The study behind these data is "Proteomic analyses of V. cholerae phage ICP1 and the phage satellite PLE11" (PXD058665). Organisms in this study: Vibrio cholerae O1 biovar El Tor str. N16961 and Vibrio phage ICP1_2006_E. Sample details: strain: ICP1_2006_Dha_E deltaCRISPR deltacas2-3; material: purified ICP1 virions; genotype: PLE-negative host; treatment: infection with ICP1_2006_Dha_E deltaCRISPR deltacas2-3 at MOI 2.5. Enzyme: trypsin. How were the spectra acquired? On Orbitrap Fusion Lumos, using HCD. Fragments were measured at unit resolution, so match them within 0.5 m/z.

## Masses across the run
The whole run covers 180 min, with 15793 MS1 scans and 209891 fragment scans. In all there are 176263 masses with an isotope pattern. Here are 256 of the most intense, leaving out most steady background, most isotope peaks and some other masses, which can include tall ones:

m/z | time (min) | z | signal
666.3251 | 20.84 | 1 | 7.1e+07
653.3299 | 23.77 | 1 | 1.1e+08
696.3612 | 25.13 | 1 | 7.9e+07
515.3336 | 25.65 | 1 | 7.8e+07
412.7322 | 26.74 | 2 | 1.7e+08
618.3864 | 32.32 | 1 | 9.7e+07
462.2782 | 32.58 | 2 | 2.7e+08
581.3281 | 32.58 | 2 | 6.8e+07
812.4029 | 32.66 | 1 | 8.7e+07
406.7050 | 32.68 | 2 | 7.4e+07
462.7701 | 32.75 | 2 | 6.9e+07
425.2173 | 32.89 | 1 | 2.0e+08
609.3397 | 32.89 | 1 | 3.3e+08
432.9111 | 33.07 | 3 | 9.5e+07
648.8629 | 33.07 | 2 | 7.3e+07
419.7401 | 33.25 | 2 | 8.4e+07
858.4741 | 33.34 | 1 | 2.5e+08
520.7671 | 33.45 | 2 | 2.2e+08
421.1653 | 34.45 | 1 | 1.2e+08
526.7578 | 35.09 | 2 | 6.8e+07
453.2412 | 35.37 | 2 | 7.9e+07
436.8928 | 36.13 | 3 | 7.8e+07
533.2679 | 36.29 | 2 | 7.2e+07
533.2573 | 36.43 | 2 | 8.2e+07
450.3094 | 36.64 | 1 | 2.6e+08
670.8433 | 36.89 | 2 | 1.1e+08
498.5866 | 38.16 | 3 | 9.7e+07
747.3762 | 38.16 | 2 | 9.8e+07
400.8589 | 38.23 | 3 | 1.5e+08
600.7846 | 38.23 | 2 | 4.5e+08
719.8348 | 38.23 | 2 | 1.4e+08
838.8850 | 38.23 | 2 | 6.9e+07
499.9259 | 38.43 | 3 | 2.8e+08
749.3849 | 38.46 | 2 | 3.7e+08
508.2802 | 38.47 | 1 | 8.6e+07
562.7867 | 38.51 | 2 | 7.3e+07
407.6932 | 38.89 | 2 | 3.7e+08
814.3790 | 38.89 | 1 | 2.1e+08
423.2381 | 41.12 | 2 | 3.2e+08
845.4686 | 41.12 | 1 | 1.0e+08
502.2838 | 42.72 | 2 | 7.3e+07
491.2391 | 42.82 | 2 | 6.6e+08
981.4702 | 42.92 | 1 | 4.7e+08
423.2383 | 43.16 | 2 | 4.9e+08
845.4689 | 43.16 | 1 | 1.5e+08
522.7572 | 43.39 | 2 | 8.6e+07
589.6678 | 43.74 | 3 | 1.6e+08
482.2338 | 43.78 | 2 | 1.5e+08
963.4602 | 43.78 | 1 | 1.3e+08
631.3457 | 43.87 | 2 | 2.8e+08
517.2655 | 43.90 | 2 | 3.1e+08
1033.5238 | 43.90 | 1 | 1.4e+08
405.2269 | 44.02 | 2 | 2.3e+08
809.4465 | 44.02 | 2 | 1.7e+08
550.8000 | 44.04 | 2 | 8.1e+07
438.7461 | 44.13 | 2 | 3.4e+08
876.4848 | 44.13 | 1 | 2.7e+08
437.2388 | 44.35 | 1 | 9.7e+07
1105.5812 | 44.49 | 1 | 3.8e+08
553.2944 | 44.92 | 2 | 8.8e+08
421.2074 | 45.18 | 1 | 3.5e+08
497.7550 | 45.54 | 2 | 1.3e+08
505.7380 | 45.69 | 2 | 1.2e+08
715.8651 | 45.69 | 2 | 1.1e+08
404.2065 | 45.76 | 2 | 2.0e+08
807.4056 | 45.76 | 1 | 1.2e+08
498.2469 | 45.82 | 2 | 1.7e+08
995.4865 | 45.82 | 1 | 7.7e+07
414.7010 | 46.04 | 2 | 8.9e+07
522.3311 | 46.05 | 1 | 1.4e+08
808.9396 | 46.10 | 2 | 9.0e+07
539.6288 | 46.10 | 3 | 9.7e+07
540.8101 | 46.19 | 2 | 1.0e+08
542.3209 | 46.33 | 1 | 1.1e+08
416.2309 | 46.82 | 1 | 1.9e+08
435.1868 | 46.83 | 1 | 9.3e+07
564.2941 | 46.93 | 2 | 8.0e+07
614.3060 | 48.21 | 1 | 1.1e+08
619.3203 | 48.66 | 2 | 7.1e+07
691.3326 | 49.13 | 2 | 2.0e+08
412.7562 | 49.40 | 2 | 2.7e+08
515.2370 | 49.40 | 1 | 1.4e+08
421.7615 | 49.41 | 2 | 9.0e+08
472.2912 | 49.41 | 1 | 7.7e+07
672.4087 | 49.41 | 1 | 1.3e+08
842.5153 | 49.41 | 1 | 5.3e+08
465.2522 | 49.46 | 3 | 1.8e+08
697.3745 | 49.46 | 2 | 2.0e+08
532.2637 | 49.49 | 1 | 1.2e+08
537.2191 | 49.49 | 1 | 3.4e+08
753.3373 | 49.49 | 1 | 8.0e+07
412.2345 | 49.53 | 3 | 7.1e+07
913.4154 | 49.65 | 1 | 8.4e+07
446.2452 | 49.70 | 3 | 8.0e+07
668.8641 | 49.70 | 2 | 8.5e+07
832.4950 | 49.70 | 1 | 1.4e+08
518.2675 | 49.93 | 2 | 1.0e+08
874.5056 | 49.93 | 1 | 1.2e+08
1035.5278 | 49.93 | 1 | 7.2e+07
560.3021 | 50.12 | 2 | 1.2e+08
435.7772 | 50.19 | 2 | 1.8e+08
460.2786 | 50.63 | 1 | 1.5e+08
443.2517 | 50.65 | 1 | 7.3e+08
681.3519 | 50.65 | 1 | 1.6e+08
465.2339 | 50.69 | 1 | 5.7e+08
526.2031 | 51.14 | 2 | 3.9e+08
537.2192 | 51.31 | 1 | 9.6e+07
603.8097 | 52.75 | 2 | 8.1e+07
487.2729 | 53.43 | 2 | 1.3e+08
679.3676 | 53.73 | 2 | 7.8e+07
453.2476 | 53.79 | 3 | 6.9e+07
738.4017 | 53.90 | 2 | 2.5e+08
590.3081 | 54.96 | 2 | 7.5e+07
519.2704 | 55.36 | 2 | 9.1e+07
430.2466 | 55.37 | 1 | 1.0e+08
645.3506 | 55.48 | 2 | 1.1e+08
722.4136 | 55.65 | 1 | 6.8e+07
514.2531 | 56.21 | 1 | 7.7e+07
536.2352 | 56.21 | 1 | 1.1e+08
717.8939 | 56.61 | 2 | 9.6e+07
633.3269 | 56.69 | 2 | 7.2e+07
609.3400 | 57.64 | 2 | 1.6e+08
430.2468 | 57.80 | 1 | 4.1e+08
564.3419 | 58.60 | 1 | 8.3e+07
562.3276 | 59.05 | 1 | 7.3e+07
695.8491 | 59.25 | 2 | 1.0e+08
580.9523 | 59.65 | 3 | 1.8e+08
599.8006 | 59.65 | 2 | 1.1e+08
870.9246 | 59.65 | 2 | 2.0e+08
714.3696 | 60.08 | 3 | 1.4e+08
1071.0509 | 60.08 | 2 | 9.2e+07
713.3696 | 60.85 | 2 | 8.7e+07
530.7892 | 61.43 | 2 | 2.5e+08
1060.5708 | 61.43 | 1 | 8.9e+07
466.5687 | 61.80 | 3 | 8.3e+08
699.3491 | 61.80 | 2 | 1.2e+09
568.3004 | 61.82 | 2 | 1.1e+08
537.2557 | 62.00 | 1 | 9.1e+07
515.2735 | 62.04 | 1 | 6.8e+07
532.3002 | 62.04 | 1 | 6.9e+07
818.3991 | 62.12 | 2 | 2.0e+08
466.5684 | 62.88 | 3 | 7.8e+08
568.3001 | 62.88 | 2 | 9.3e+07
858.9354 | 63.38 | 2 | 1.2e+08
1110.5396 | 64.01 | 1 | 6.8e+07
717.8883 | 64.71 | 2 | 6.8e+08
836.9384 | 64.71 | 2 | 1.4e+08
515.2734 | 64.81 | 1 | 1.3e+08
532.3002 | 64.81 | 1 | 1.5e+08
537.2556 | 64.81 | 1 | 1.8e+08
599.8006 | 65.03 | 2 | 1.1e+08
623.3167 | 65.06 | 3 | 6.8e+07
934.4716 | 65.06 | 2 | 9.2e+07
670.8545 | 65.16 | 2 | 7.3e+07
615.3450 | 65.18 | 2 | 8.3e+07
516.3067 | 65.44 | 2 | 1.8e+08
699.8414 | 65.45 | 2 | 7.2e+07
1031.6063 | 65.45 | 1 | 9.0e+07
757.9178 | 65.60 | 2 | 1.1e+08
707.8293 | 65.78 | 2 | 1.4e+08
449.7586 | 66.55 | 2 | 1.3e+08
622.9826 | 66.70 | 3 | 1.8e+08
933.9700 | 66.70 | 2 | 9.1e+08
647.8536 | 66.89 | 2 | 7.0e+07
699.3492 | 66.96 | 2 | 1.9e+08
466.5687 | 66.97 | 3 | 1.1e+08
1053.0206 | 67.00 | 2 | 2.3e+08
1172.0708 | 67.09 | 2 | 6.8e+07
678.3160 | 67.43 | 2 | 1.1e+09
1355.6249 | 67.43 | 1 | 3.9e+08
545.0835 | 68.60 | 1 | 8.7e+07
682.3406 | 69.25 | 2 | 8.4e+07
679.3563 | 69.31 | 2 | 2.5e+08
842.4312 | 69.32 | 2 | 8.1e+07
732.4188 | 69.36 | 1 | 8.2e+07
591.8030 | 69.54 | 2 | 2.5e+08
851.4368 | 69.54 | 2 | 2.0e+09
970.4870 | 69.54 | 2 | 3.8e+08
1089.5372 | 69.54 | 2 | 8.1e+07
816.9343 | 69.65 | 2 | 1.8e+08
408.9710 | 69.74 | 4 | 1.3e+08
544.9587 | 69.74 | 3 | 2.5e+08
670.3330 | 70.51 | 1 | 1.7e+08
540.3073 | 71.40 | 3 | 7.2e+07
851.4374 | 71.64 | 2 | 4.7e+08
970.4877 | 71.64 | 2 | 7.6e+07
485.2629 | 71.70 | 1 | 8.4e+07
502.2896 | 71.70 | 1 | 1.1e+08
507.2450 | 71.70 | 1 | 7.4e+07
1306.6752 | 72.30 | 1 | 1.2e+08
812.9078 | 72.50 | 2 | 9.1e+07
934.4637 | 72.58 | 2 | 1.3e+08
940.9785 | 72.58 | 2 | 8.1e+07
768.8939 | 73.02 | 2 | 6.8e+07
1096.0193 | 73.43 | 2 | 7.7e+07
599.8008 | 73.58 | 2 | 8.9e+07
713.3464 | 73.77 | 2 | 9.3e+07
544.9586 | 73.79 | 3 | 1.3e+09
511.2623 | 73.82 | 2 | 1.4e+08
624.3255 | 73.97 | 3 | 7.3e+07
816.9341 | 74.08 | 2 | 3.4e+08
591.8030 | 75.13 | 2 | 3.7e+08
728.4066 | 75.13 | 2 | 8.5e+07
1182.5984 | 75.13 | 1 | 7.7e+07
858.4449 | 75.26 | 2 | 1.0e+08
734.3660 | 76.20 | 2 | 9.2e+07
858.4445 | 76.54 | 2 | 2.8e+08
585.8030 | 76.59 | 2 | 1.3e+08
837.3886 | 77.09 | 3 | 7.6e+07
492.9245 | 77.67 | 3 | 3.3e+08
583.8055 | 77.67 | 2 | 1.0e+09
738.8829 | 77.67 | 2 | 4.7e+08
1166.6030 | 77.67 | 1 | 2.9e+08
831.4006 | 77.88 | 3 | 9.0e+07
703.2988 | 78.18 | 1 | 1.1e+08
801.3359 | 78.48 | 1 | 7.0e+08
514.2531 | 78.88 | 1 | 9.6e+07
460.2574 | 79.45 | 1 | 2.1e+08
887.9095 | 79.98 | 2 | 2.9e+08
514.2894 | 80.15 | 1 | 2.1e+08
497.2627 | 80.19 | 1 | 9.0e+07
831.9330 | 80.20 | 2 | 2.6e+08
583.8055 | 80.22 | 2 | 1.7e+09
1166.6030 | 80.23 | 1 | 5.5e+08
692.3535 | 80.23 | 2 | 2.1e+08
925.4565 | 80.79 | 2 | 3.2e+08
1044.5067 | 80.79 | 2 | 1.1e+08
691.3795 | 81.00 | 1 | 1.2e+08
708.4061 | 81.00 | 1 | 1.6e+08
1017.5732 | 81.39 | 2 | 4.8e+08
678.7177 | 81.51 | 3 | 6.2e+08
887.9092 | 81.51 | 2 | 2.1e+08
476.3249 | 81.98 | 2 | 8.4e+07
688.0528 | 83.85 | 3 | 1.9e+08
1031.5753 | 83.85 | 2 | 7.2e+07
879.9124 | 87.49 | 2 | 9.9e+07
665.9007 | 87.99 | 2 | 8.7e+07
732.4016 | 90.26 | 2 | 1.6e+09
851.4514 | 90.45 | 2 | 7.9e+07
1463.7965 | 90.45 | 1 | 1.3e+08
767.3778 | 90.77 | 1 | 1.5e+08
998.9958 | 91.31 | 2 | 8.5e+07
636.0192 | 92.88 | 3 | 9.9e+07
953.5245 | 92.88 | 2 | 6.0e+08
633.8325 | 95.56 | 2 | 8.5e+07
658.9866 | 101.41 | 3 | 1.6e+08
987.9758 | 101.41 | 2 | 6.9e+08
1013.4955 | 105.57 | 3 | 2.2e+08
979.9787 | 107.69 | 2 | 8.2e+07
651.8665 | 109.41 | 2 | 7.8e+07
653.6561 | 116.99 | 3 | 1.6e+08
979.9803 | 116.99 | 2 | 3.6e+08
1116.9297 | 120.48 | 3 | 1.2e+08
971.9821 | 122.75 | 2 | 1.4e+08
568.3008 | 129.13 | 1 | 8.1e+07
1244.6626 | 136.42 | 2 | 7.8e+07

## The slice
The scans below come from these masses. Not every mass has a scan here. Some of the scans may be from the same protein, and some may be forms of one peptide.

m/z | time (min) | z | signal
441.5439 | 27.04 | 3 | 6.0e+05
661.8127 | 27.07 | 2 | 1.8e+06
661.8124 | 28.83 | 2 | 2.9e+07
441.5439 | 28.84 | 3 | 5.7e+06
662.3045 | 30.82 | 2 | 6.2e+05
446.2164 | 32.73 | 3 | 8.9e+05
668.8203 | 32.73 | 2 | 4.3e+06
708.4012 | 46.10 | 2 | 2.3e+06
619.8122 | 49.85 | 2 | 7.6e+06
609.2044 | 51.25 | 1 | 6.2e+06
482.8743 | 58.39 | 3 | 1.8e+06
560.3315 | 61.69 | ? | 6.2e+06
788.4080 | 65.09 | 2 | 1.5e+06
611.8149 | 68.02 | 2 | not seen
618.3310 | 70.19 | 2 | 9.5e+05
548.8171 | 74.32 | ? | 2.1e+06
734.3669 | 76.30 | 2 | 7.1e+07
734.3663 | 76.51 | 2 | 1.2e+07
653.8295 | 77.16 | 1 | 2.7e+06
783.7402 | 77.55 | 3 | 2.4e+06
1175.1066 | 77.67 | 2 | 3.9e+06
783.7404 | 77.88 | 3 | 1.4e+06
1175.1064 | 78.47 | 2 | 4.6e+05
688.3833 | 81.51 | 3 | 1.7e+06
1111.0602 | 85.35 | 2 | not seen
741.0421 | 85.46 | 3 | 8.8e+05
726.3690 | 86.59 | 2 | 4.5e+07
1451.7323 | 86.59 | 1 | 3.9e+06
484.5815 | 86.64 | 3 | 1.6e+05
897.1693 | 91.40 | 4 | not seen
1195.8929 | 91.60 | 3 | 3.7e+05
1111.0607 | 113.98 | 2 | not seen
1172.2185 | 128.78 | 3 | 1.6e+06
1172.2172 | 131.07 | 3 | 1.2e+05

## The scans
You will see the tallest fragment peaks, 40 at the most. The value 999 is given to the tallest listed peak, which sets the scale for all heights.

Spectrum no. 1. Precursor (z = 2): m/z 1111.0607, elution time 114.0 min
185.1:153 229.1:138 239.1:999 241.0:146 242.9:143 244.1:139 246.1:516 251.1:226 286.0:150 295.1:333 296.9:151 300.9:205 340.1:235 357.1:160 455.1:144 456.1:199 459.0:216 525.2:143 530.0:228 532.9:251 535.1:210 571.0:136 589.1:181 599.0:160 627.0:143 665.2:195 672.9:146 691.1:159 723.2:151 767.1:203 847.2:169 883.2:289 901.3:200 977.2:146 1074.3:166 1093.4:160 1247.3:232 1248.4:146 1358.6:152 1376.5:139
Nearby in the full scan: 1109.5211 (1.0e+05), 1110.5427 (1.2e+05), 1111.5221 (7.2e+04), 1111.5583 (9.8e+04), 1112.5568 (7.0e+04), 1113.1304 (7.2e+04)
Explained peaks: 246.1 y2 +AR, 589.1 y5 +DID, 532.9 b6, 456.1 y4-H2O, 571.0 y5-H2O, 357.1 b4-H2O, 1247.3 y12 or b13
Putative peptide: DTTGTGLSLQSSVSGIQDIDAR [60%]

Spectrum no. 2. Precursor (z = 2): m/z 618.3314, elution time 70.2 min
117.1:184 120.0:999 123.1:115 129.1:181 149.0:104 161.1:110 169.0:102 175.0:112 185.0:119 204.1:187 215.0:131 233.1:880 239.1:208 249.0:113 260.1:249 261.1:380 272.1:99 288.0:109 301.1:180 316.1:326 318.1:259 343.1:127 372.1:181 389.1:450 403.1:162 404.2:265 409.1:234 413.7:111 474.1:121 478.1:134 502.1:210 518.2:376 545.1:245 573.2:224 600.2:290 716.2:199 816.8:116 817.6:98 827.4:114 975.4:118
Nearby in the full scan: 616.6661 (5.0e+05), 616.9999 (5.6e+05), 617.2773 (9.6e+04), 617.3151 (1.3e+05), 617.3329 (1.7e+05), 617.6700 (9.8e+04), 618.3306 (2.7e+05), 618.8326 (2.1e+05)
Explained peaks: 204.1 y2 +GK, 318.1 y3 +N, 389.1 y4 +A, 573.2 y6 +AI, 975.4 y9 +MQE[Methyl], 261.1 b2 +FL, 129.1 y1-H2O, 301.1 y3-NH3, 372.1 y4-NH3, 827.4 y8-NH3, 233.1 a2, 502.1 b4-H2O or y5, 716.2 y7 or b6-H2O
Putative peptide: FLMQE[Methyl]AIANGK [90%]

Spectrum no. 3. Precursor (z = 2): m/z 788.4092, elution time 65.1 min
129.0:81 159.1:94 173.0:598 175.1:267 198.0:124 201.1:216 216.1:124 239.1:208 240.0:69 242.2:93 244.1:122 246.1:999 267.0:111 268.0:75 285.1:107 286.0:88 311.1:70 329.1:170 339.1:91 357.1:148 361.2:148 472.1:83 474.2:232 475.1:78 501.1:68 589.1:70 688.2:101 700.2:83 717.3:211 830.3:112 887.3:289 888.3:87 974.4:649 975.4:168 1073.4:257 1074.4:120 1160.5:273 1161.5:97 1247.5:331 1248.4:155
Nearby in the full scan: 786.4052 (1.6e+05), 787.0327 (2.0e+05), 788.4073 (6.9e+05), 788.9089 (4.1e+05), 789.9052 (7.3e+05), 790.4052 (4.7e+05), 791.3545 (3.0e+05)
Explained peaks: 175.1 y1 +R, 246.1 y2 +A, 361.2 y3 +D, 474.2 y4 +I, 589.1 y5 +D, 717.3 y6 +Q, 830.3 y7 +I, 887.3 y8 +G, 974.4 y9 +S, 1073.4 y10 +V, 1160.5 y11 +S, 1247.5 y12 +S, 201.1 b2 +SL, 329.1 b3 +Q, 700.2 y6-NH3, 311.1 b3-H2O, 173.0 a2, 888.3 y8 isotope, 975.4 y9 isotope, 1074.4 y10 isotope, 1161.5 y11 isotope, 1248.4 y12 isotope
Putative peptide: SLQSSVSGIQDIDAR [99%]

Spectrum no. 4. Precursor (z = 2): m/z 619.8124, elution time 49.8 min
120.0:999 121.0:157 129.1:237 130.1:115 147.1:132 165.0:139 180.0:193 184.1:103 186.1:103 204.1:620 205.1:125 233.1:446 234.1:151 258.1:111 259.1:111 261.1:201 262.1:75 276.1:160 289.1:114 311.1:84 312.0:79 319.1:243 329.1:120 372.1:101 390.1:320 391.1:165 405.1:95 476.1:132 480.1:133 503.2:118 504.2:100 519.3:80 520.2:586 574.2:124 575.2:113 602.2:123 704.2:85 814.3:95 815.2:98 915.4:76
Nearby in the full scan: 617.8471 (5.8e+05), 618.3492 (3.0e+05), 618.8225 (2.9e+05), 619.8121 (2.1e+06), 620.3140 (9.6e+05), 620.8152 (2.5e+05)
Explained peaks: 147.1 y1 +K, 204.1 y2 +G, 319.1 y3 +N[Deamidated], 390.1 y4 +A, 503.2 y5 +I, 574.2 y6 +A, 261.1 b2 +FL, 129.1 y1-H2O, 186.1 y2-H2O, 372.1 y4-H2O, 814.3 y8-NH3, 519.3 b4-NH3, 233.1 a2
Putative peptide: FLM[Oxidation]QEAIAN[Deamidated]GK [99%]

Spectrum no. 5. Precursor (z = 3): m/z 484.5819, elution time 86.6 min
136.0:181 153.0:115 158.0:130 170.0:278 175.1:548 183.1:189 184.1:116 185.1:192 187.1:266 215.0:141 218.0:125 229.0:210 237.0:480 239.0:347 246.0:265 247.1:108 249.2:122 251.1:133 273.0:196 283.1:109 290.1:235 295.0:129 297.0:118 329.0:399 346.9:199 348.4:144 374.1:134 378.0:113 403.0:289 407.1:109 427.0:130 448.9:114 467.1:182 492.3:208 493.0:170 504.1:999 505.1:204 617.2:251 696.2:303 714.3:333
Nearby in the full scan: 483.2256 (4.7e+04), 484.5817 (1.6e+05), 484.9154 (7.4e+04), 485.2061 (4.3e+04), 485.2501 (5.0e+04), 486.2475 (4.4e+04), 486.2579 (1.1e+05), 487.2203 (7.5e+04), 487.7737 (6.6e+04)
Explained peaks: 175.1 y1 +R, 290.1 y2 +D, 403.0 y3 +L, 504.1 y4 +T, 617.2 y5 +L, 714.3 y6 +P, 246.0 b2 +NM, 346.9 b3 +T, 158.0 y1-NH3, 229.0 b2-NH3, 329.0 b3-H2O, 493.0 b4-NH3, 218.0 a2, 136.0 Y immonium, 505.1 y4 isotope
Putative peptide: NMTYIDPLTLDR [99%]

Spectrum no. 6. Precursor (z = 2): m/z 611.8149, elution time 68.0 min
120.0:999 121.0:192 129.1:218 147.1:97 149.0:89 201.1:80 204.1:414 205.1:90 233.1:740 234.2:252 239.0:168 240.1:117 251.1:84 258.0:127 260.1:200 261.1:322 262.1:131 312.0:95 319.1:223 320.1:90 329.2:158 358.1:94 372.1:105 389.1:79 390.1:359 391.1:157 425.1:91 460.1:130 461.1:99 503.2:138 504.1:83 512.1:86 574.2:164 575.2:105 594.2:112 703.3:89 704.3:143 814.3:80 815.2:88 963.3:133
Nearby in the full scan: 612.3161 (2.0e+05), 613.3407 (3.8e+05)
Compared with scan 4, this peptide measures about 16.00 Da lighter. Recurring here: scan 4's b2, y1, y2, y3, y4 and y6.
Explained peaks: 147.1 y1 +K, 204.1 y2 +G, 319.1 y3 +N[Deamidated], 390.1 y4 +A, 574.2 y6 +AI, 261.1 b2 +FL, 129.1 y1-H2O, 372.1 y4-H2O, 814.3 y8-NH3, 233.1 a2, 503.2 b4-NH3 or y5, 703.3 y7 or b6-NH3
Putative peptide: FLMQEAIAN[Deamidated]GK [98%]

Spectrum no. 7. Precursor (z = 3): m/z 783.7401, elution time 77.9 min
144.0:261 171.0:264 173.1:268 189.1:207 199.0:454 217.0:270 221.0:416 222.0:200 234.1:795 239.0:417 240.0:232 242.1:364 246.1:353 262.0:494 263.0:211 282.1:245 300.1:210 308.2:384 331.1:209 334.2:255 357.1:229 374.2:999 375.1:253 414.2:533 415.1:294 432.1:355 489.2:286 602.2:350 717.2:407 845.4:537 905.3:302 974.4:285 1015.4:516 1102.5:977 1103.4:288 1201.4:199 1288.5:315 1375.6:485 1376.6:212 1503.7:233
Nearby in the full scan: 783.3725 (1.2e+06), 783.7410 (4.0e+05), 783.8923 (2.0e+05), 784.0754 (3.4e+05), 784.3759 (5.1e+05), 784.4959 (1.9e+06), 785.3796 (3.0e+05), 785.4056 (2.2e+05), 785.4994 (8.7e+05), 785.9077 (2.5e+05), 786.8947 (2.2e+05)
Explained peaks: 374.2 y3 +ARK, 489.2 y4 +D, 602.2 y5 +I, 717.2 y6 +D, 845.4 y7 +Q, 1015.4 y9 +GI, 1102.5 y10 +S, 1201.4 y11 +V, 1288.5 y12 +S, 1375.6 y13 +S, 1503.7 y14 +Q, 217.0 b2 +DT, 974.4 b10, 199.0 b2-H2O, 300.1 b3-H2O, 189.1 a2, 357.1 y3-NH3 or b4-H2O, 1103.4 y10 isotope, 1376.6 y13 isotope
Putative peptide: DTTGTGLSLQSSVSGIQDIDARK [98%]

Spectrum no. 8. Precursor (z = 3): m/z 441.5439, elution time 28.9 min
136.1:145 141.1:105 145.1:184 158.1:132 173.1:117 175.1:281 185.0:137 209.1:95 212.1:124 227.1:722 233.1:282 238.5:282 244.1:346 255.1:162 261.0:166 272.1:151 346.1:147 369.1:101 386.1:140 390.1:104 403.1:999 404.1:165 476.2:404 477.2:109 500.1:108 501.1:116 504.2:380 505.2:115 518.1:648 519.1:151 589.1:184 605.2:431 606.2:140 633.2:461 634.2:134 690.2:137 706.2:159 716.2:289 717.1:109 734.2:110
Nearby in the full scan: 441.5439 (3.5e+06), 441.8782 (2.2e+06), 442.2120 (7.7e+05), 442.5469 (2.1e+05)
Explained peaks: 175.1 y1 +R, 145.1 y2 2+ +N, 346.1 y3 +G, 403.1 y4 +G, 518.1 y5 +D, 589.1 y6 +A, 690.2 y7 +T, 244.1 b2 +SR, 504.2 b4 +PY, 633.2 b5 +E, 734.2 b6 +T, 272.1 y2-NH3, 386.1 y4-NH3, 500.1 y5-H2O, 501.1 y5-NH3, 716.2 b6-H2O, 476.2 a4, 605.2 a5, 136.1 Y immonium, 404.1 y4 isotope, 505.2 b4 isotope, 519.1 y5 isotope, 634.2 b5 isotope, 717.1 b6-H2O isotope
Putative peptide: SRPYETADGGNR [99%]

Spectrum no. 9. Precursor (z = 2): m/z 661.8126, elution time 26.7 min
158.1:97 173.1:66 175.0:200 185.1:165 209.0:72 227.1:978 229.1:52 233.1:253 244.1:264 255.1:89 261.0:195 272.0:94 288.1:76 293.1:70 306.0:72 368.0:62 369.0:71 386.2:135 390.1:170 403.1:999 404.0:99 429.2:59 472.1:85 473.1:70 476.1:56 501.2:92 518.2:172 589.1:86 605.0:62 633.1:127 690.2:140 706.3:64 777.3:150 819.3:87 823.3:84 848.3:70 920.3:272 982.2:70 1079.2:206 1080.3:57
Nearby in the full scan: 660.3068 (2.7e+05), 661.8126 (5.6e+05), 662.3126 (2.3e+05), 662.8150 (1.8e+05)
The same neutral mass as scan 8, at another charge, but 2 min earlier. Shared peaks include that scan's b2, b5, y1, y4, y5, y6 and y7.
Explained peaks: 175.0 y1 +R, 403.1 y4 +GGN, 518.2 y5 +D, 589.1 y6 +A, 690.2 y7 +T, 819.3 y8 +E, 982.2 y9 +Y, 1079.2 y10 +P, 244.1 b2 +SR, 633.1 b5 +PYE, 920.3 b8 +TAD, 272.0 y2-NH3, 386.2 y4-NH3, 501.2 y5-NH3, 227.1 b2-NH3, 476.1 a4, 706.3 a6, 777.3 a7, 404.0 y4 isotope, 1080.3 y10 isotope
Putative peptide: SRPYETADGGNR [99%]

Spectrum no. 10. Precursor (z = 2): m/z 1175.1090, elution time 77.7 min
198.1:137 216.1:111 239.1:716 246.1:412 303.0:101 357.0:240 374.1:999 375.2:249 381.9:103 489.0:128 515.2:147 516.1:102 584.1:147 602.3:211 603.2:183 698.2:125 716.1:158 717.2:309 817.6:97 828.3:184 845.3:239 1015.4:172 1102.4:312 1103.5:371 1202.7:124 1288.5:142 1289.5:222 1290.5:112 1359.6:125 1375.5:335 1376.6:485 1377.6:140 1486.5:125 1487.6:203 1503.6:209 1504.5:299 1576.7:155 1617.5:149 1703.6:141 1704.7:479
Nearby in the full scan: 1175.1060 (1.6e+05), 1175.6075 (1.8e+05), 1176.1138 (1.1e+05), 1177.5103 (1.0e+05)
Same neutral mass as scan 7, at another charge and at about the same time. The peaks in common include scan 7's y5, y6, y7, y9, y10, y12, y13 and y14.
Explained peaks: 303.0 y2 +RK, 374.1 y3 +A, 489.0 y4 +D, 602.3 y5 +I, 717.2 y6 +D, 845.3 y7 +Q, 1015.4 y9 +GI, 1102.4 y10 +S, 1288.5 y12 +SV, 1375.5 y13 +S, 1503.6 y14 +Q, 1703.6 y16 +SL, 1504.5 b16, 584.1 y5-H2O, 515.2 b6-H2O, 716.1 b8-NH3, 1487.6 b16-NH3, 357.0 b4-H2O or y3-NH3, 828.3 b9-H2O or y7-NH3, 1486.5 b16-H2O or y14-NH3
Putative peptide: DTTGTGLSLQSSVSGIQDIDARK [99%]

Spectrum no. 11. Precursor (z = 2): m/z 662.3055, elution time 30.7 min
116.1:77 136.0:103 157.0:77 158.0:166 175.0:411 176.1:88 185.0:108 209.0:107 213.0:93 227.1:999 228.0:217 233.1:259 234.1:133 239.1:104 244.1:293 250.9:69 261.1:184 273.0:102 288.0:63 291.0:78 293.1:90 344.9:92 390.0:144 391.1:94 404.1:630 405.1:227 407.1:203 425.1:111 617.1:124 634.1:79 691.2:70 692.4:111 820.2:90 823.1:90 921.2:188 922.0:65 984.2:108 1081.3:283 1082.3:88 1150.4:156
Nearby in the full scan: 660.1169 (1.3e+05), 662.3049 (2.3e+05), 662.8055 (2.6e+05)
Explained peaks: 175.0 y1 +R, 404.1 y4 +GGN[Deamidated], 691.2 y7 +TAD, 820.2 y8 +E, 244.1 b2 +SR, 157.0 y1-H2O, 158.0 y1-NH3, 273.0 y2-NH3, 227.1 b2-NH3, 136.0 Y immonium, 405.1 y4 isotope
Putative peptide: SRPYETADGGN[Deamidated]R [90%]

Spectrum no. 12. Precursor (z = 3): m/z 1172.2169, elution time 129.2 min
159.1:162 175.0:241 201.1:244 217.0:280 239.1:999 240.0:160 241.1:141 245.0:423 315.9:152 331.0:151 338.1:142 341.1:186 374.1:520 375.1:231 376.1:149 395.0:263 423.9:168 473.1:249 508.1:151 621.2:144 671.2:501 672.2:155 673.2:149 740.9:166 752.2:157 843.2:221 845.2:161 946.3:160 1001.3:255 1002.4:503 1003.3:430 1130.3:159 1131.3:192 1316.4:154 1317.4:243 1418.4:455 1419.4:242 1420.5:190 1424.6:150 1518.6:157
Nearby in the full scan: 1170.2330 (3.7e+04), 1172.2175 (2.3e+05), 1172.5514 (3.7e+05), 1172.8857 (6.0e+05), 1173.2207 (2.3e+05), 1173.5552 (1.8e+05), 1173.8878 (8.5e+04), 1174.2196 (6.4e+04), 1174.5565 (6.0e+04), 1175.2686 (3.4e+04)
Explained peaks: no assignments
Putative peptide: no peptide assigned

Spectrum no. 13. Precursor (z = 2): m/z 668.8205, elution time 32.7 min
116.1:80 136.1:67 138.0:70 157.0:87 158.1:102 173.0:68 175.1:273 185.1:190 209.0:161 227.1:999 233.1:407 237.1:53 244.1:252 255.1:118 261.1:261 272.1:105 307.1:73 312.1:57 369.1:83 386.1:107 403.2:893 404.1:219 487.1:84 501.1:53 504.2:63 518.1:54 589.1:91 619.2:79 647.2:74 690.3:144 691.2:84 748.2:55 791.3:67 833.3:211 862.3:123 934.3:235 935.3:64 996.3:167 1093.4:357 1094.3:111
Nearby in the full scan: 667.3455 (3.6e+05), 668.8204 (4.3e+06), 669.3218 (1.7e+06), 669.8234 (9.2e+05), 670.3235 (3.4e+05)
Compared with scan 9, the neutral mass is about 14.02 Da heavier. Shared peaks include scan 9's b2, y1, y4, y5, y6 and y7. Shifted by that mass: scan 9's b5 to 647.2, b8 to 934.3, y8 to 833.3, y9 to 996.3, y10 to 1093.4.
Explained peaks: 175.1 y1 +R, 403.2 y4 +GGN, 518.1 y5 +D, 589.1 y6 +A, 690.3 y7 +T, 833.3 y8 +E[Methyl], 996.3 y9 +Y, 1093.4 y10 +P, 244.1 b2 +SR, 504.2 b4 +PY, 647.2 b5 +E[Methyl], 748.2 b6 +T, 934.3 b8 +AD, 157.0 y1-H2O, 158.1 y1-NH3, 272.1 y2-NH3, 386.1 y4-NH3, 501.1 y5-NH3, 227.1 b2-NH3, 487.1 b4-NH3, 619.2 a5, 791.3 a7, 136.1 Y immonium, 404.1 y4 isotope, 691.2 y7 isotope, 935.3 b8 isotope, 1094.3 y10 isotope
Putative peptide: SRPYE[Methyl]TADGGNR [90%]

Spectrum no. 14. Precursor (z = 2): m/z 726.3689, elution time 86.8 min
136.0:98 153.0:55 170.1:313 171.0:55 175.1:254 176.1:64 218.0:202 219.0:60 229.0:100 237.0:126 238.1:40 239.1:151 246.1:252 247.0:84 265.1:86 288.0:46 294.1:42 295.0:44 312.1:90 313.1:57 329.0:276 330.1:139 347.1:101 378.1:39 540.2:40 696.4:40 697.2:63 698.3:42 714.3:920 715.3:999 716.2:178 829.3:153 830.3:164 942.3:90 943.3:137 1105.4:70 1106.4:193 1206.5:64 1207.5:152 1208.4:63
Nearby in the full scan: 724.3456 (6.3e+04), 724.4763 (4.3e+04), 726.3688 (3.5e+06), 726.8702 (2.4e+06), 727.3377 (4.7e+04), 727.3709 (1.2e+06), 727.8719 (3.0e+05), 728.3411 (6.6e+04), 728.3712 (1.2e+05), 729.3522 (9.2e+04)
Same neutral mass as scan 5, in a different charge state and at about the same time. Shared peaks include that scan's b2, b3, y1 and y6.
Explained peaks: 175.1 y1 +R, 714.3 y6, 829.3 y7 +D, 942.3 y8 +I, 1105.4 y9 +Y, 1206.5 y10 +T, 246.1 b2 +NM, 347.1 b3 +T, 696.4 y6-H2O, 697.2 y6-NH3, 229.0 b2-NH3, 329.0 b3-H2O, 218.0 a2, 136.0 Y immonium
Putative peptide: NMTYIDPLTLDR [99%]

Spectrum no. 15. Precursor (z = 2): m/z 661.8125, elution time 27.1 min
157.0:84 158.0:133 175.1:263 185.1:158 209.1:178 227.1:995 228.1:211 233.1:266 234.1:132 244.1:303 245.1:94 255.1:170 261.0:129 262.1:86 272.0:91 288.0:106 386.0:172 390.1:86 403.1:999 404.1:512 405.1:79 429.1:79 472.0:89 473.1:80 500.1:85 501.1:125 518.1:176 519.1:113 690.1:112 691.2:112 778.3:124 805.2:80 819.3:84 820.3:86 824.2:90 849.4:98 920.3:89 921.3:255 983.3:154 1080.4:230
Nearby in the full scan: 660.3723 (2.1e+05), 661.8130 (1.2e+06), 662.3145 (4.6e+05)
Same precursor as scan 9 and at about the same time. The peaks in common include scan 9's b2, b8, y1, y4, y5, y7 and y8.
Explained peaks: 175.1 y1 +R, 403.1 y4 +GGN, 518.1 y5 +D, 690.1 y7 +TA, 819.3 y8 +E, 244.1 b2 +SR, 805.2 b7, 920.3 b8 +D, 157.0 y1-H2O, 158.0 y1-NH3, 272.0 y2-NH3, 386.0 y4-NH3, 500.1 y5-H2O, 501.1 y5-NH3, 227.1 b2-NH3
Putative peptide: SRPYETADGGNR [99%]

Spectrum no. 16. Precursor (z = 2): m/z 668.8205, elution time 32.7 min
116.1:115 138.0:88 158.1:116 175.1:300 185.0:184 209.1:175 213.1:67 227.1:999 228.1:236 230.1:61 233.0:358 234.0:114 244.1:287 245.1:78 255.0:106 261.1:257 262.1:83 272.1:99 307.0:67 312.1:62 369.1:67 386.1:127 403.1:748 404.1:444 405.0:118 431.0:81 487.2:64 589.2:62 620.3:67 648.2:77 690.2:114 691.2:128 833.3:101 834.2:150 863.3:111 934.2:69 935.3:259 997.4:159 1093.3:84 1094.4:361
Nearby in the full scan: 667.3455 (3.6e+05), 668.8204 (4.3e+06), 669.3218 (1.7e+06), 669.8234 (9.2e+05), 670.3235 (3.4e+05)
Same precursor as scan 13 and at about the same time. Recurring here: scan 13's b2, b8, y1, y4, y6, y7, y8 and y10.
Explained peaks: 175.1 y1 +R, 403.1 y4 +GGN, 589.2 y6 +AD, 690.2 y7 +T, 833.3 y8 +E[Methyl], 1093.3 y10 +PY, 244.1 b2 +SR, 934.2 b8, 158.1 y1-NH3, 272.1 y2-NH3, 386.1 y4-NH3, 227.1 b2-NH3, 487.2 b4-NH3
Putative peptide: SRPYE[Methyl]TADGGNR [85%]

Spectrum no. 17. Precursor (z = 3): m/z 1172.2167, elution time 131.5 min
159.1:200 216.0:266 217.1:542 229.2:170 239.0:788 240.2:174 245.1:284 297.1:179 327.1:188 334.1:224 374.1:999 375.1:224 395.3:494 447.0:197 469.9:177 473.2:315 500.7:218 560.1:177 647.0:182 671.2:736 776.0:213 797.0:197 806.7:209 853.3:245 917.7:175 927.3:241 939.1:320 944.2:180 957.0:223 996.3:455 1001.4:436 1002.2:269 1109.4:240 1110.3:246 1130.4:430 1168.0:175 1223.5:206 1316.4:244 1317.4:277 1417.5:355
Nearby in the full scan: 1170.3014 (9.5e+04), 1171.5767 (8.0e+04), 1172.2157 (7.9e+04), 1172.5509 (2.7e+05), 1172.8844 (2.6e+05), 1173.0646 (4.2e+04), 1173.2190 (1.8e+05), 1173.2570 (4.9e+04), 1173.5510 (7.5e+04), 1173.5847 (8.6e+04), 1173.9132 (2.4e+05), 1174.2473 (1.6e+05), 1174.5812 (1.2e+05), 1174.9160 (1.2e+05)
Explained peaks: 395.3 y3 +GYR, 1001.4 y9, 1130.4 y10 +E, 1316.4 y11 +W, 1417.5 y12 +T, 229.2 b5 2+, 473.2 y8 2+ or b10 2+, 927.3 b10-NH3 or y8-NH3, 944.2 y8 or b10, 159.1 W immonium
Putative peptide: SIAGQSEDGVYNSFAPFEVVTWEGTGD[Methyl]YVGYR [35%]

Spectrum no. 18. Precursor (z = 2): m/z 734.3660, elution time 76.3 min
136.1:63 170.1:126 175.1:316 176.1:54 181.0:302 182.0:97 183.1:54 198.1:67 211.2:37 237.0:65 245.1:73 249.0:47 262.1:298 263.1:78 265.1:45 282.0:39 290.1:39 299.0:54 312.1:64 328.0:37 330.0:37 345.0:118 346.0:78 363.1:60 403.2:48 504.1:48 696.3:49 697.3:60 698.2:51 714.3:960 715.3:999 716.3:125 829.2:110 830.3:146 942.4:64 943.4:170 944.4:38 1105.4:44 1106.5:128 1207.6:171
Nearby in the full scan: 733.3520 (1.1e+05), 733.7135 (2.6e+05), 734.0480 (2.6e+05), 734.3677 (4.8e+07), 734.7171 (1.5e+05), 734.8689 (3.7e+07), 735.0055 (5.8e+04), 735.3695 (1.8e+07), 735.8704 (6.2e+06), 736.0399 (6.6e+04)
Against scan 5, the neutral mass is about 15.99 Da heavier. Recurring here: scan 5's y1, y2, y3, y4 and y6. Shifted by that mass: scan 5's b2 to 262.1, b3 to 363.1.
Explained peaks: 175.1 y1 +R, 290.1 y2 +D, 403.2 y3 +L, 504.1 y4 +T, 714.3 y6 +PL, 829.2 y7 +D, 942.4 y8 +I, 1105.4 y9 +Y, 262.1 b2 +NM[Oxidation], 363.1 b3 +T, 696.3 y6-H2O, 697.3 y6-NH3, 245.1 b2-NH3, 345.0 b3-H2O, 136.1 Y immonium
Putative peptide: NM[Oxidation]TYIDPLTLDR [99%]

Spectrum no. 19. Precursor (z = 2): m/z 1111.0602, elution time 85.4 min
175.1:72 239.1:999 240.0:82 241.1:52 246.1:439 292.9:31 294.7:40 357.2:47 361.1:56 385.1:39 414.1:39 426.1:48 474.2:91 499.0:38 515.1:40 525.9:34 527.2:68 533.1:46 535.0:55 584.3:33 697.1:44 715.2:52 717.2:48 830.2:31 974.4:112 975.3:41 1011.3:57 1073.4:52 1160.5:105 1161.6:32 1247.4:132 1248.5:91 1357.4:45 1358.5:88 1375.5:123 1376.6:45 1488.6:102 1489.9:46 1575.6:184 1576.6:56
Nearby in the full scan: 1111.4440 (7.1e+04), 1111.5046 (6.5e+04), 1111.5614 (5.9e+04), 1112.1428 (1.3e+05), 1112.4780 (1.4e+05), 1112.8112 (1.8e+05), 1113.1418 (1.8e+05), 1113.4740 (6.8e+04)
Relative to scan 7, the neutral mass is about 128.09 Da lighter. Shifted by that mass: scan 7's y3 to 246.1 (y2 here), y4 to 361.1 (y3 here), y5 to 474.2 (y4 here), y7 to 717.2 (y6 here), y11 to 1073.4 (y10 here).
Explained peaks: 175.1 y1 +R, 246.1 y2 +A, 361.1 y3 +D, 474.2 y4 +I, 717.2 y6 +QD, 830.2 y7 +I, 1073.4 y10 +VSG, 1160.5 y11 +S, 1375.5 y13 +QS, 1488.6 y14 +L, 1575.6 y15 +S, 533.1 b6, 1357.4 y13-H2O, 1358.5 y13-NH3, 515.1 b6-H2O, 715.2 b8-H2O, 974.4 y9 or b10, 1247.4 y12 or b13, 1161.6 y11 isotope, 1376.6 y13 isotope, 1576.6 y15 isotope
Putative peptide: DTTGTGLSLQSSVSGIQDIDAR [99%]

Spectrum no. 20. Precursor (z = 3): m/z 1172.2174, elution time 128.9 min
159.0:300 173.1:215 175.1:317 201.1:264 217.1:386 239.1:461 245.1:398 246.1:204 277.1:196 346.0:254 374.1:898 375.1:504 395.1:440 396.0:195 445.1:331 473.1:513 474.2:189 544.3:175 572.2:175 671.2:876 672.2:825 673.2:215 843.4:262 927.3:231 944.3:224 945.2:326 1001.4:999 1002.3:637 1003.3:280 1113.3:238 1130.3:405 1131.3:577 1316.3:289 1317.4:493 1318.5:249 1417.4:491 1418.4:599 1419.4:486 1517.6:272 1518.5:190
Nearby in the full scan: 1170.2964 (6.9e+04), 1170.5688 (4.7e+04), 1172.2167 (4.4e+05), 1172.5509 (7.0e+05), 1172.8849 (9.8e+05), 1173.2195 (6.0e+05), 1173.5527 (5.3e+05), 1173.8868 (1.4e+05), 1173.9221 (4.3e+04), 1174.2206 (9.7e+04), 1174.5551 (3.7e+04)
Explained peaks: no assignments
Putative peptide: unknown

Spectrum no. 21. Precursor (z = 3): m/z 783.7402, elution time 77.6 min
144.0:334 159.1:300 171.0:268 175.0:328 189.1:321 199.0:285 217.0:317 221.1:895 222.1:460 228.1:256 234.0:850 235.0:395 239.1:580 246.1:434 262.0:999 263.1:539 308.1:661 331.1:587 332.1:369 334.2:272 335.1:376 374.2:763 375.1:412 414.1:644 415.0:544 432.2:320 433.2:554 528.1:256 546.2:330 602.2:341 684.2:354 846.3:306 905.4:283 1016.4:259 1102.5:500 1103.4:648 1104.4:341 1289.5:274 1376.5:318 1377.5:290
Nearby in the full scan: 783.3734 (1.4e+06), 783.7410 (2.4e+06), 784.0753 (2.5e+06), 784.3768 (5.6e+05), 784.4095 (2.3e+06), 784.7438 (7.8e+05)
The same precursor as scan 7 and at about the same time. Recurring here: scan 7's b2, y3, y5 and y10.
Explained peaks: 374.2 y3 +ARK, 602.2 y5 +ID, 1102.5 y10, 1016.4 y20 2+, 217.0 b2 +DT, 846.3 b9, 199.0 b2-H2O, 189.1 a2
Putative peptide: DTTGTGLSLQSSVSGIQDIDARK [90%]

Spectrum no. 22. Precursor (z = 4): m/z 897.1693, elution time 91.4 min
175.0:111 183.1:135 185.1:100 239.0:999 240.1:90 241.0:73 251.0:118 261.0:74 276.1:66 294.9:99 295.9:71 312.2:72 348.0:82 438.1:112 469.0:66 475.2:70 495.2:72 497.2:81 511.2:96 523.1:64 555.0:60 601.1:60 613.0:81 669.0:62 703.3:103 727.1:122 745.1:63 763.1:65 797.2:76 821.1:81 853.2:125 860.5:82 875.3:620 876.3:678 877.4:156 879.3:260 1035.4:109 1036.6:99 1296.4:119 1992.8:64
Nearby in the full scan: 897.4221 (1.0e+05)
Explained peaks: 175.0 y1 +R, 875.3 y6, 438.1 y6 2+, 613.0 y9 2+ +AYD, 1992.8 y16, 497.2 b5, 1035.4 b10, 797.2 b15 2+
Putative peptide: KVAVVC[Carbamidomethyl]YGGTPYSPITSSC[Carbamidomethyl]FDAAYDPWC[Carbamidomethyl]EKR via the M+1 peak [60%]

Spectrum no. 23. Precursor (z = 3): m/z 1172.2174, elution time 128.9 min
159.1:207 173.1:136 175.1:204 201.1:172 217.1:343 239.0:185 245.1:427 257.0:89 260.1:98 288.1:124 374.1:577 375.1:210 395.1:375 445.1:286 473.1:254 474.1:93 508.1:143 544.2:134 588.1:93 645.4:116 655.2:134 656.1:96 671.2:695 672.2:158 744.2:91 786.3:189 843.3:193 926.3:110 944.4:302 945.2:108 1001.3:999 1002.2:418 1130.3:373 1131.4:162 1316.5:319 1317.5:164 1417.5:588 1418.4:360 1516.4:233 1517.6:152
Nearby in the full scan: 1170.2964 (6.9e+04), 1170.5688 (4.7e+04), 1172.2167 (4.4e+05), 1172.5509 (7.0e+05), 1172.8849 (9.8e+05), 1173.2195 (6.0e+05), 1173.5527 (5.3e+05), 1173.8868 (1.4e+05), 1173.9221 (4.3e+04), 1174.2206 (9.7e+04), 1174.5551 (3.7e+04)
Explained peaks: no assignments
Putative peptide: no confident match

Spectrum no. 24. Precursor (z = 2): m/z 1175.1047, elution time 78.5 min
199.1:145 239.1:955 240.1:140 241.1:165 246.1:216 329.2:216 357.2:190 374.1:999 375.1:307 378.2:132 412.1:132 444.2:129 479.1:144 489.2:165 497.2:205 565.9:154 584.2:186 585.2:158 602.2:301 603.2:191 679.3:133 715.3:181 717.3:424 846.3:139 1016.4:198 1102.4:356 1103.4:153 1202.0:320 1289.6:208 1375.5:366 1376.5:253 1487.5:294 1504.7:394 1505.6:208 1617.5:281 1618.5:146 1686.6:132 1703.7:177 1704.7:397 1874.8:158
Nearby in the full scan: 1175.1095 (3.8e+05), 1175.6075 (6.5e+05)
Same neutral mass as scan 7, at another charge. Recurring here: scan 7's y3, y4, y5, y6, y10 and y13.
Explained peaks: 374.1 y3 +ARK, 489.2 y4 +D, 602.2 y5 +I, 717.3 y6 +D, 1102.4 y10, 1202.0 y11 +V, 1375.5 y13 +SS, 1703.7 y16 +SLQ, 1016.4 y20 2+, 846.3 b9, 1504.7 b16, 584.2 y5-H2O, 679.3 y13-H2O 2+, 199.1 b2-H2O, 715.3 b8-H2O, 1487.5 b16-NH3, 357.2 b4-H2O or y3-NH3, 1103.4 y10 isotope, 1376.5 y13 isotope, 1505.6 b16 isotope
Putative peptide: DTTGTGLSLQSSVSGIQDIDARK [99%]

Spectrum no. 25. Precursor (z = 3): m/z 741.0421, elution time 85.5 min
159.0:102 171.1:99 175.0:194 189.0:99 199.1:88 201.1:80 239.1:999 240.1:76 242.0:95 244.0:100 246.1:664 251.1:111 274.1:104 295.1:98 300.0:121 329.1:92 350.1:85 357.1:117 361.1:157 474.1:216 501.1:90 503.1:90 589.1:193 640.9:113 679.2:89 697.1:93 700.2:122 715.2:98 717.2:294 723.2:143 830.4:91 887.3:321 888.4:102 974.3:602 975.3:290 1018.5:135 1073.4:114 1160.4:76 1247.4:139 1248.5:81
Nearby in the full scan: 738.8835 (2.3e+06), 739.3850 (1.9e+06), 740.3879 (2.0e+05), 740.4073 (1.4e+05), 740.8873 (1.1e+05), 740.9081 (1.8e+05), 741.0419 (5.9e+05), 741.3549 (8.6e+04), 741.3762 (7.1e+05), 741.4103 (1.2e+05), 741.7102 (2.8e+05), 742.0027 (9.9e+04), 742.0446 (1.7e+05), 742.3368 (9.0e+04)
The same neutral mass as scan 19, in a different charge state and at about the same time. Shared peaks include scan 19's y1, y2, y3, y4, y6, y7, y10 and y11.
Explained peaks: 175.0 y1 +R, 246.1 y2 +A, 361.1 y3 +D, 474.1 y4 +I, 589.1 y5 +D, 295.1 y5 2+, 717.2 y6 +Q, 830.4 y7 +I, 887.3 y8 +G, 1073.4 y10 +VS, 1160.4 y11 +S, 700.2 y6-NH3, 679.2 y13-H2O 2+, 300.0 b3-H2O, 715.2 b8-H2O, 189.0 a2, 974.3 y9 or b10, 1247.4 y12 or b13, 888.4 y8 isotope
Putative peptide: DTTGTGLSLQSSVSGIQDIDAR [99%]

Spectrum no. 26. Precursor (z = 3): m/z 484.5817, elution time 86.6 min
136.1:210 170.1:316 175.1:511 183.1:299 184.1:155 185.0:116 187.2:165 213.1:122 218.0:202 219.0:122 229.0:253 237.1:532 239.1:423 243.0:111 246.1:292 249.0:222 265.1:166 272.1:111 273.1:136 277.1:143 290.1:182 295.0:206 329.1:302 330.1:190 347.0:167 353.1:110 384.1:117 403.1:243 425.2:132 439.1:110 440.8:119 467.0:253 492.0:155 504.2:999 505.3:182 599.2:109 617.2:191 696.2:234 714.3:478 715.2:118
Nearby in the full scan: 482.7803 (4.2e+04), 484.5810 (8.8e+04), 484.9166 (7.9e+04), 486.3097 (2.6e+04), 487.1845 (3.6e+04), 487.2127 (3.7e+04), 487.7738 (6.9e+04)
Same neutral mass as scan 14, in a different charge state and at about the same time. Shared peaks include scan 14's b2, b3, y1 and y6.
Explained peaks: 175.1 y1 +R, 290.1 y2 +D, 403.1 y3 +L, 504.2 y4 +T, 617.2 y5 +L, 714.3 y6 +P, 246.1 b2 +NM, 347.0 b3 +T, 273.1 y2-NH3, 229.0 b2-NH3, 329.1 b3-H2O, 218.0 a2, 136.1 Y immonium, 505.3 y4 isotope, 715.2 y6 isotope
Putative peptide: NMTYIDPLTLDR [99%]

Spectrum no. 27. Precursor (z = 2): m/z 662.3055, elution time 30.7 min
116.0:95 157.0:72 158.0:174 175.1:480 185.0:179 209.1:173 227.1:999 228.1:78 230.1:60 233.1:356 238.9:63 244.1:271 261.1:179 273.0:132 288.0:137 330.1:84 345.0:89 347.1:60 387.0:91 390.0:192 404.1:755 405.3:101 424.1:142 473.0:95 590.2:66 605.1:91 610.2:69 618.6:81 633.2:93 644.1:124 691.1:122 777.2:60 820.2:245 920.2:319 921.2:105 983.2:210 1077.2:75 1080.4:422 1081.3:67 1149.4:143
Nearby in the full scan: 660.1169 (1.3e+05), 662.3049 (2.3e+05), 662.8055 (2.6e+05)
The same precursor as scan 11 and at about the same time. Shared peaks include that scan's b2, y1, y4, y7 and y8.
Explained peaks: 175.1 y1 +R, 347.1 y3 +GN[Deamidated], 404.1 y4 +G, 590.2 y6 +AD, 691.1 y7 +T, 820.2 y8 +E, 983.2 y9 +Y, 1080.4 y10 +P, 618.6 y11 2+ +R, 244.1 b2 +SR, 633.2 b5 +PYE, 920.2 b8 +TAD, 1149.4 b11 +GGN[Deamidated], 157.0 y1-H2O, 158.0 y1-NH3, 273.0 y2-NH3, 330.1 y3-NH3, 387.0 y4-NH3, 227.1 b2-NH3, 777.2 a7, 921.2 b8 isotope, 1081.3 y10 isotope
Putative peptide: SRPYETADGGN[Deamidated]R [99%]

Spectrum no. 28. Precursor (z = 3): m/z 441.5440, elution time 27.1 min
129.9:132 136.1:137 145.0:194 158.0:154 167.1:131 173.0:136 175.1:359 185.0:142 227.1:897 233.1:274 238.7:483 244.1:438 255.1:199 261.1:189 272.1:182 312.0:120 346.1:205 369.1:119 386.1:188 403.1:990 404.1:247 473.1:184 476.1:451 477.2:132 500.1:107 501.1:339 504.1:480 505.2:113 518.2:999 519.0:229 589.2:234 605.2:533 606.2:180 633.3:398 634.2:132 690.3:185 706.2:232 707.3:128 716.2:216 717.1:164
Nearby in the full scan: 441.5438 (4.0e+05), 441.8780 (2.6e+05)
The same neutral mass as scan 15, at another charge and at about the same time. Shared peaks include scan 15's b2, y1, y4, y5 and y7.
Explained peaks: 175.1 y1 +R, 145.0 y2 2+ +N, 346.1 y3 +G, 403.1 y4 +G, 518.2 y5 +D, 589.2 y6 +A, 690.3 y7 +T, 244.1 b2 +SR, 504.1 b4 +PY, 633.3 b5 +E, 158.0 y1-NH3, 386.1 y4-NH3, 500.1 y5-H2O, 501.1 y5-NH3, 227.1 b2-NH3, 136.1 Y immonium, 404.1 y4 isotope, 505.2 b4 isotope, 519.0 y5 isotope, 634.2 b5 isotope
Putative peptide: SRPYETADGGNR [99%]

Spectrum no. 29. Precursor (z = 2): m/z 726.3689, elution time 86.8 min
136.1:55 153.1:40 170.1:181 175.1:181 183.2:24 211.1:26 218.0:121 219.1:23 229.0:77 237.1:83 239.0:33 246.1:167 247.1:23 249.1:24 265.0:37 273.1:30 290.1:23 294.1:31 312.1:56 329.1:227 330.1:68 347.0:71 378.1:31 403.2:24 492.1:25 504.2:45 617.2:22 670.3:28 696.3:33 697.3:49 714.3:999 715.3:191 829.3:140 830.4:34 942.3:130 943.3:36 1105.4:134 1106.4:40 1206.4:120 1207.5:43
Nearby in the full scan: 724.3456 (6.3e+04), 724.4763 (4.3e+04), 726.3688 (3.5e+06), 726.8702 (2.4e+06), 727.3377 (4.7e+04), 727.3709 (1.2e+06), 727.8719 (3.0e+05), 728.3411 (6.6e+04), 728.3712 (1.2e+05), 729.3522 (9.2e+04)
The same precursor as scan 14 and at about the same time. Recurring here: that scan's b2, b3, y1, y6, y7, y8, y9 and y10.
Explained peaks: 175.1 y1 +R, 290.1 y2 +D, 403.2 y3 +L, 504.2 y4 +T, 617.2 y5 +L, 714.3 y6 +P, 829.3 y7 +D, 942.3 y8 +I, 1105.4 y9 +Y, 1206.4 y10 +T, 246.1 b2 +NM, 347.0 b3 +T, 273.1 y2-NH3, 696.3 y6-H2O, 697.3 y6-NH3, 229.0 b2-NH3, 329.1 b3-H2O, 492.1 b4-H2O, 218.0 a2, 136.1 Y immonium, 715.3 y6 isotope, 830.4 y7 isotope, 943.3 y8 isotope, 1106.4 y9 isotope, 1207.5 y10 isotope
Putative peptide: NMTYIDPLTLDR [99%]

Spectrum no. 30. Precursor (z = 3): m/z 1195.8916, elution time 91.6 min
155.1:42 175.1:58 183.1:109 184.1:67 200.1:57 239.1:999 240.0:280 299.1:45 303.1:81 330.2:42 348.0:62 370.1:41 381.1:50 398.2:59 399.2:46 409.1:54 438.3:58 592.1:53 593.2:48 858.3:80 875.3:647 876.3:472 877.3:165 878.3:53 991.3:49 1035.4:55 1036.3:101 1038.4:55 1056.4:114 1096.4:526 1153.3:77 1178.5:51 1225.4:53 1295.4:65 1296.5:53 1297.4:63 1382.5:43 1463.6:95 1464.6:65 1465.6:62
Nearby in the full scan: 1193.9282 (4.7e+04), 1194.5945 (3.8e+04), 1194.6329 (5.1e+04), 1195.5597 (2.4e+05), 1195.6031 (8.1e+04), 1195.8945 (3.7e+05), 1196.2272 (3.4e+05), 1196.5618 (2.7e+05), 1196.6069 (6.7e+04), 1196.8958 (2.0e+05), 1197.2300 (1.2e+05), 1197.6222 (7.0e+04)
Explained peaks: 175.1 y1 +R, 303.1 y2 +K, 592.1 y4 +C[Carbamidomethyl]E, 875.3 y6 +PW, 438.3 y6 2+, 1153.3 y8 +YD, 1096.4 y28 3+, 299.1 b3 +KVA, 398.2 b4 +V, 1035.4 b10, 1382.5 b13 +PYS, 858.3 y6-NH3, 381.1 b4-NH3, 200.1 a2, 370.1 a4
Putative peptide: KVAVVC[Carbamidomethyl]YGGTPYSPITSSC[Carbamidomethyl]FDAAYDPWC[Carbamidomethyl]EKR via the M+1 peak [90%]

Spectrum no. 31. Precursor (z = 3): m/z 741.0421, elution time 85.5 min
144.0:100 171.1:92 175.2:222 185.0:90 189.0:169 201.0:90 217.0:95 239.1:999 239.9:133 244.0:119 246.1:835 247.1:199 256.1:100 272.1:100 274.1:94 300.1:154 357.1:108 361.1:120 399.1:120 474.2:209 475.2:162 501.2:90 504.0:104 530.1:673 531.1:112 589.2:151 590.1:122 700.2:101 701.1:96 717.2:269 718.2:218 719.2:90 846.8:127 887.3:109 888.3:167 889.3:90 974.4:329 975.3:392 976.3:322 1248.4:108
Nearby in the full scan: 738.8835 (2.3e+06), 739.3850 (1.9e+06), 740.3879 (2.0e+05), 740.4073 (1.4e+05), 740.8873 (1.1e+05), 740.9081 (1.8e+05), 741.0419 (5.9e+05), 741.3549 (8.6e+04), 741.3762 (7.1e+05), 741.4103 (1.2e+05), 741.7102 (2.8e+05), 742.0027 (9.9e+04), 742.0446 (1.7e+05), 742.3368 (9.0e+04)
The same precursor as scan 25 and at about the same time. Recurring here: scan 25's y1, y2, y3, y4, y5, y6 and y8.
Explained peaks: 175.2 y1 +R, 246.1 y2 +A, 361.1 y3 +D, 474.2 y4 +I, 589.2 y5 +D, 717.2 y6 +Q, 887.3 y8 +GI, 217.0 b2 +DT, 239.1 b5 2+ +TGT, 700.2 y6-NH3, 300.1 b3-H2O, 357.1 b4-H2O, 189.0 a2, 974.4 y9 or b10
Putative peptide: DTTGTGLSLQSSVSGIQDIDAR [90%]

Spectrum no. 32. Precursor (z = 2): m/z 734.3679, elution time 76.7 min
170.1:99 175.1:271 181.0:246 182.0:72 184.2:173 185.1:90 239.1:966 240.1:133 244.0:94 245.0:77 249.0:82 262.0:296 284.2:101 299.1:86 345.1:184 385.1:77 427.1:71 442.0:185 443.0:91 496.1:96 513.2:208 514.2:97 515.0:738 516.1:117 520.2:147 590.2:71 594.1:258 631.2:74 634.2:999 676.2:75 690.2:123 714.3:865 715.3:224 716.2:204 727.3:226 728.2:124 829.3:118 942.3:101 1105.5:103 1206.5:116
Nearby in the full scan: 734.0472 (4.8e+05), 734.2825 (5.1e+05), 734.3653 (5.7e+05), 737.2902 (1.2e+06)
The same precursor as scan 18 and at about the same time. The peaks in common include scan 18's b2, y1, y6, y7, y8 and y9.
Explained peaks: 175.1 y1 +R, 714.3 y6, 829.3 y7 +D, 942.3 y8 +I, 1105.5 y9 +Y, 1206.5 y10 +T, 262.0 b2 +NM[Oxidation], 385.1 y3-H2O, 244.0 b2-H2O, 345.1 b3-H2O, 715.3 y6 isotope
Putative peptide: NM[Oxidation]TYIDPLTLDR [99%]

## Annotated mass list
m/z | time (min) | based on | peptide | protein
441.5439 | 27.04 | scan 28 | SRPYETADGGNR | ORF127
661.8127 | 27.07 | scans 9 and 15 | SRPYETADGGNR | ORF127
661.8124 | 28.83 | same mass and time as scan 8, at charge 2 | SRPYETADGGNR | ORF127
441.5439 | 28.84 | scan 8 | SRPYETADGGNR | ORF127
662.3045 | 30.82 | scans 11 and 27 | SRPYETADGGN[Deamidated]R | ORF127
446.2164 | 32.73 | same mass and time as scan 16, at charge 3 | SRPYE[Methyl]TADGGNR | ORF127
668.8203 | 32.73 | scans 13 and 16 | SRPYE[Methyl]TADGGNR | ORF127
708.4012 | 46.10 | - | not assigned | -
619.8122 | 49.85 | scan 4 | FLM[Oxidation]QEAIAN[Deamidated]GK | ORF127
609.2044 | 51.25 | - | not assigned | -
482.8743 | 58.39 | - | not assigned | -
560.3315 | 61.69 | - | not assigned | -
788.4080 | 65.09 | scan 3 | SLQSSVSGIQDIDAR | ORF127
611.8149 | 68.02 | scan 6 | FLMQEAIAN[Deamidated]GK | ORF127
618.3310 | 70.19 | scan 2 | FLMQE[Methyl]AIANGK | ORF127
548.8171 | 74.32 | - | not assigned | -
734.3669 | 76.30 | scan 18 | NM[Oxidation]TYIDPLTLDR | ORF127
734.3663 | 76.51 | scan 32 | NM[Oxidation]TYIDPLTLDR | ORF127
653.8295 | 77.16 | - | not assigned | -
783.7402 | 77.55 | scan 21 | DTTGTGLSLQSSVSGIQDIDARK | ORF127
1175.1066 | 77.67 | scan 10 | DTTGTGLSLQSSVSGIQDIDARK | ORF127
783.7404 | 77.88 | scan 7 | DTTGTGLSLQSSVSGIQDIDARK | ORF127
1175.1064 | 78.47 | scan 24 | DTTGTGLSLQSSVSGIQDIDARK | ORF127
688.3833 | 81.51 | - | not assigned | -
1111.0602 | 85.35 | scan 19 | DTTGTGLSLQSSVSGIQDIDAR | ORF127
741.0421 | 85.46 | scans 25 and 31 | DTTGTGLSLQSSVSGIQDIDAR | ORF127
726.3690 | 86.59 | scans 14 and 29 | NMTYIDPLTLDR | ORF127
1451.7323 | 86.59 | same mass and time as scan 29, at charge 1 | NMTYIDPLTLDR | ORF127
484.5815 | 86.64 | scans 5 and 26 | NMTYIDPLTLDR | ORF127
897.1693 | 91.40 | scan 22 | KVAVVC[Carbamidomethyl]YGGTPYSPITSSC[Carbamidomethyl]FDAAYDPWC[Carbamidomethyl]EKR via the M+1 peak (uncertain) | ORF127, if the peptide is right
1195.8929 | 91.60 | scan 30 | KVAVVC[Carbamidomethyl]YGGTPYSPITSSC[Carbamidomethyl]FDAAYDPWC[Carbamidomethyl]EKR via the M+1 peak | ORF127
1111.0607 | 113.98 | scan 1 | DTTGTGLSLQSSVSGIQDIDAR (uncertain) | ORF127, if the peptide is right
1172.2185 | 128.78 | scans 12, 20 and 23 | not assigned | -
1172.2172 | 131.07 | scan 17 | SIAGQSEDGVYNSFAPFEVVTWEGTGD[Methyl]YVGYR (only a guess) | ORF127, if the peptide is right

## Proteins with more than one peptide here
- Scans 2, 3, 4, 5, 6, 7, 8, 9, 10, 11, 13, 14, 15, 16, 18, 19, 21, 24, 25, 26, 27, 28, 29, 30, 31 and 32: 7 peptides of Uncharacterized protein ORF127 (ORF127, F1D1F0, Vibrio phage ICP1). These scans cover residues 82-92, 158-181 and 194-246 of its 508 residues. Scans 1, 17 and 22 may belong here too.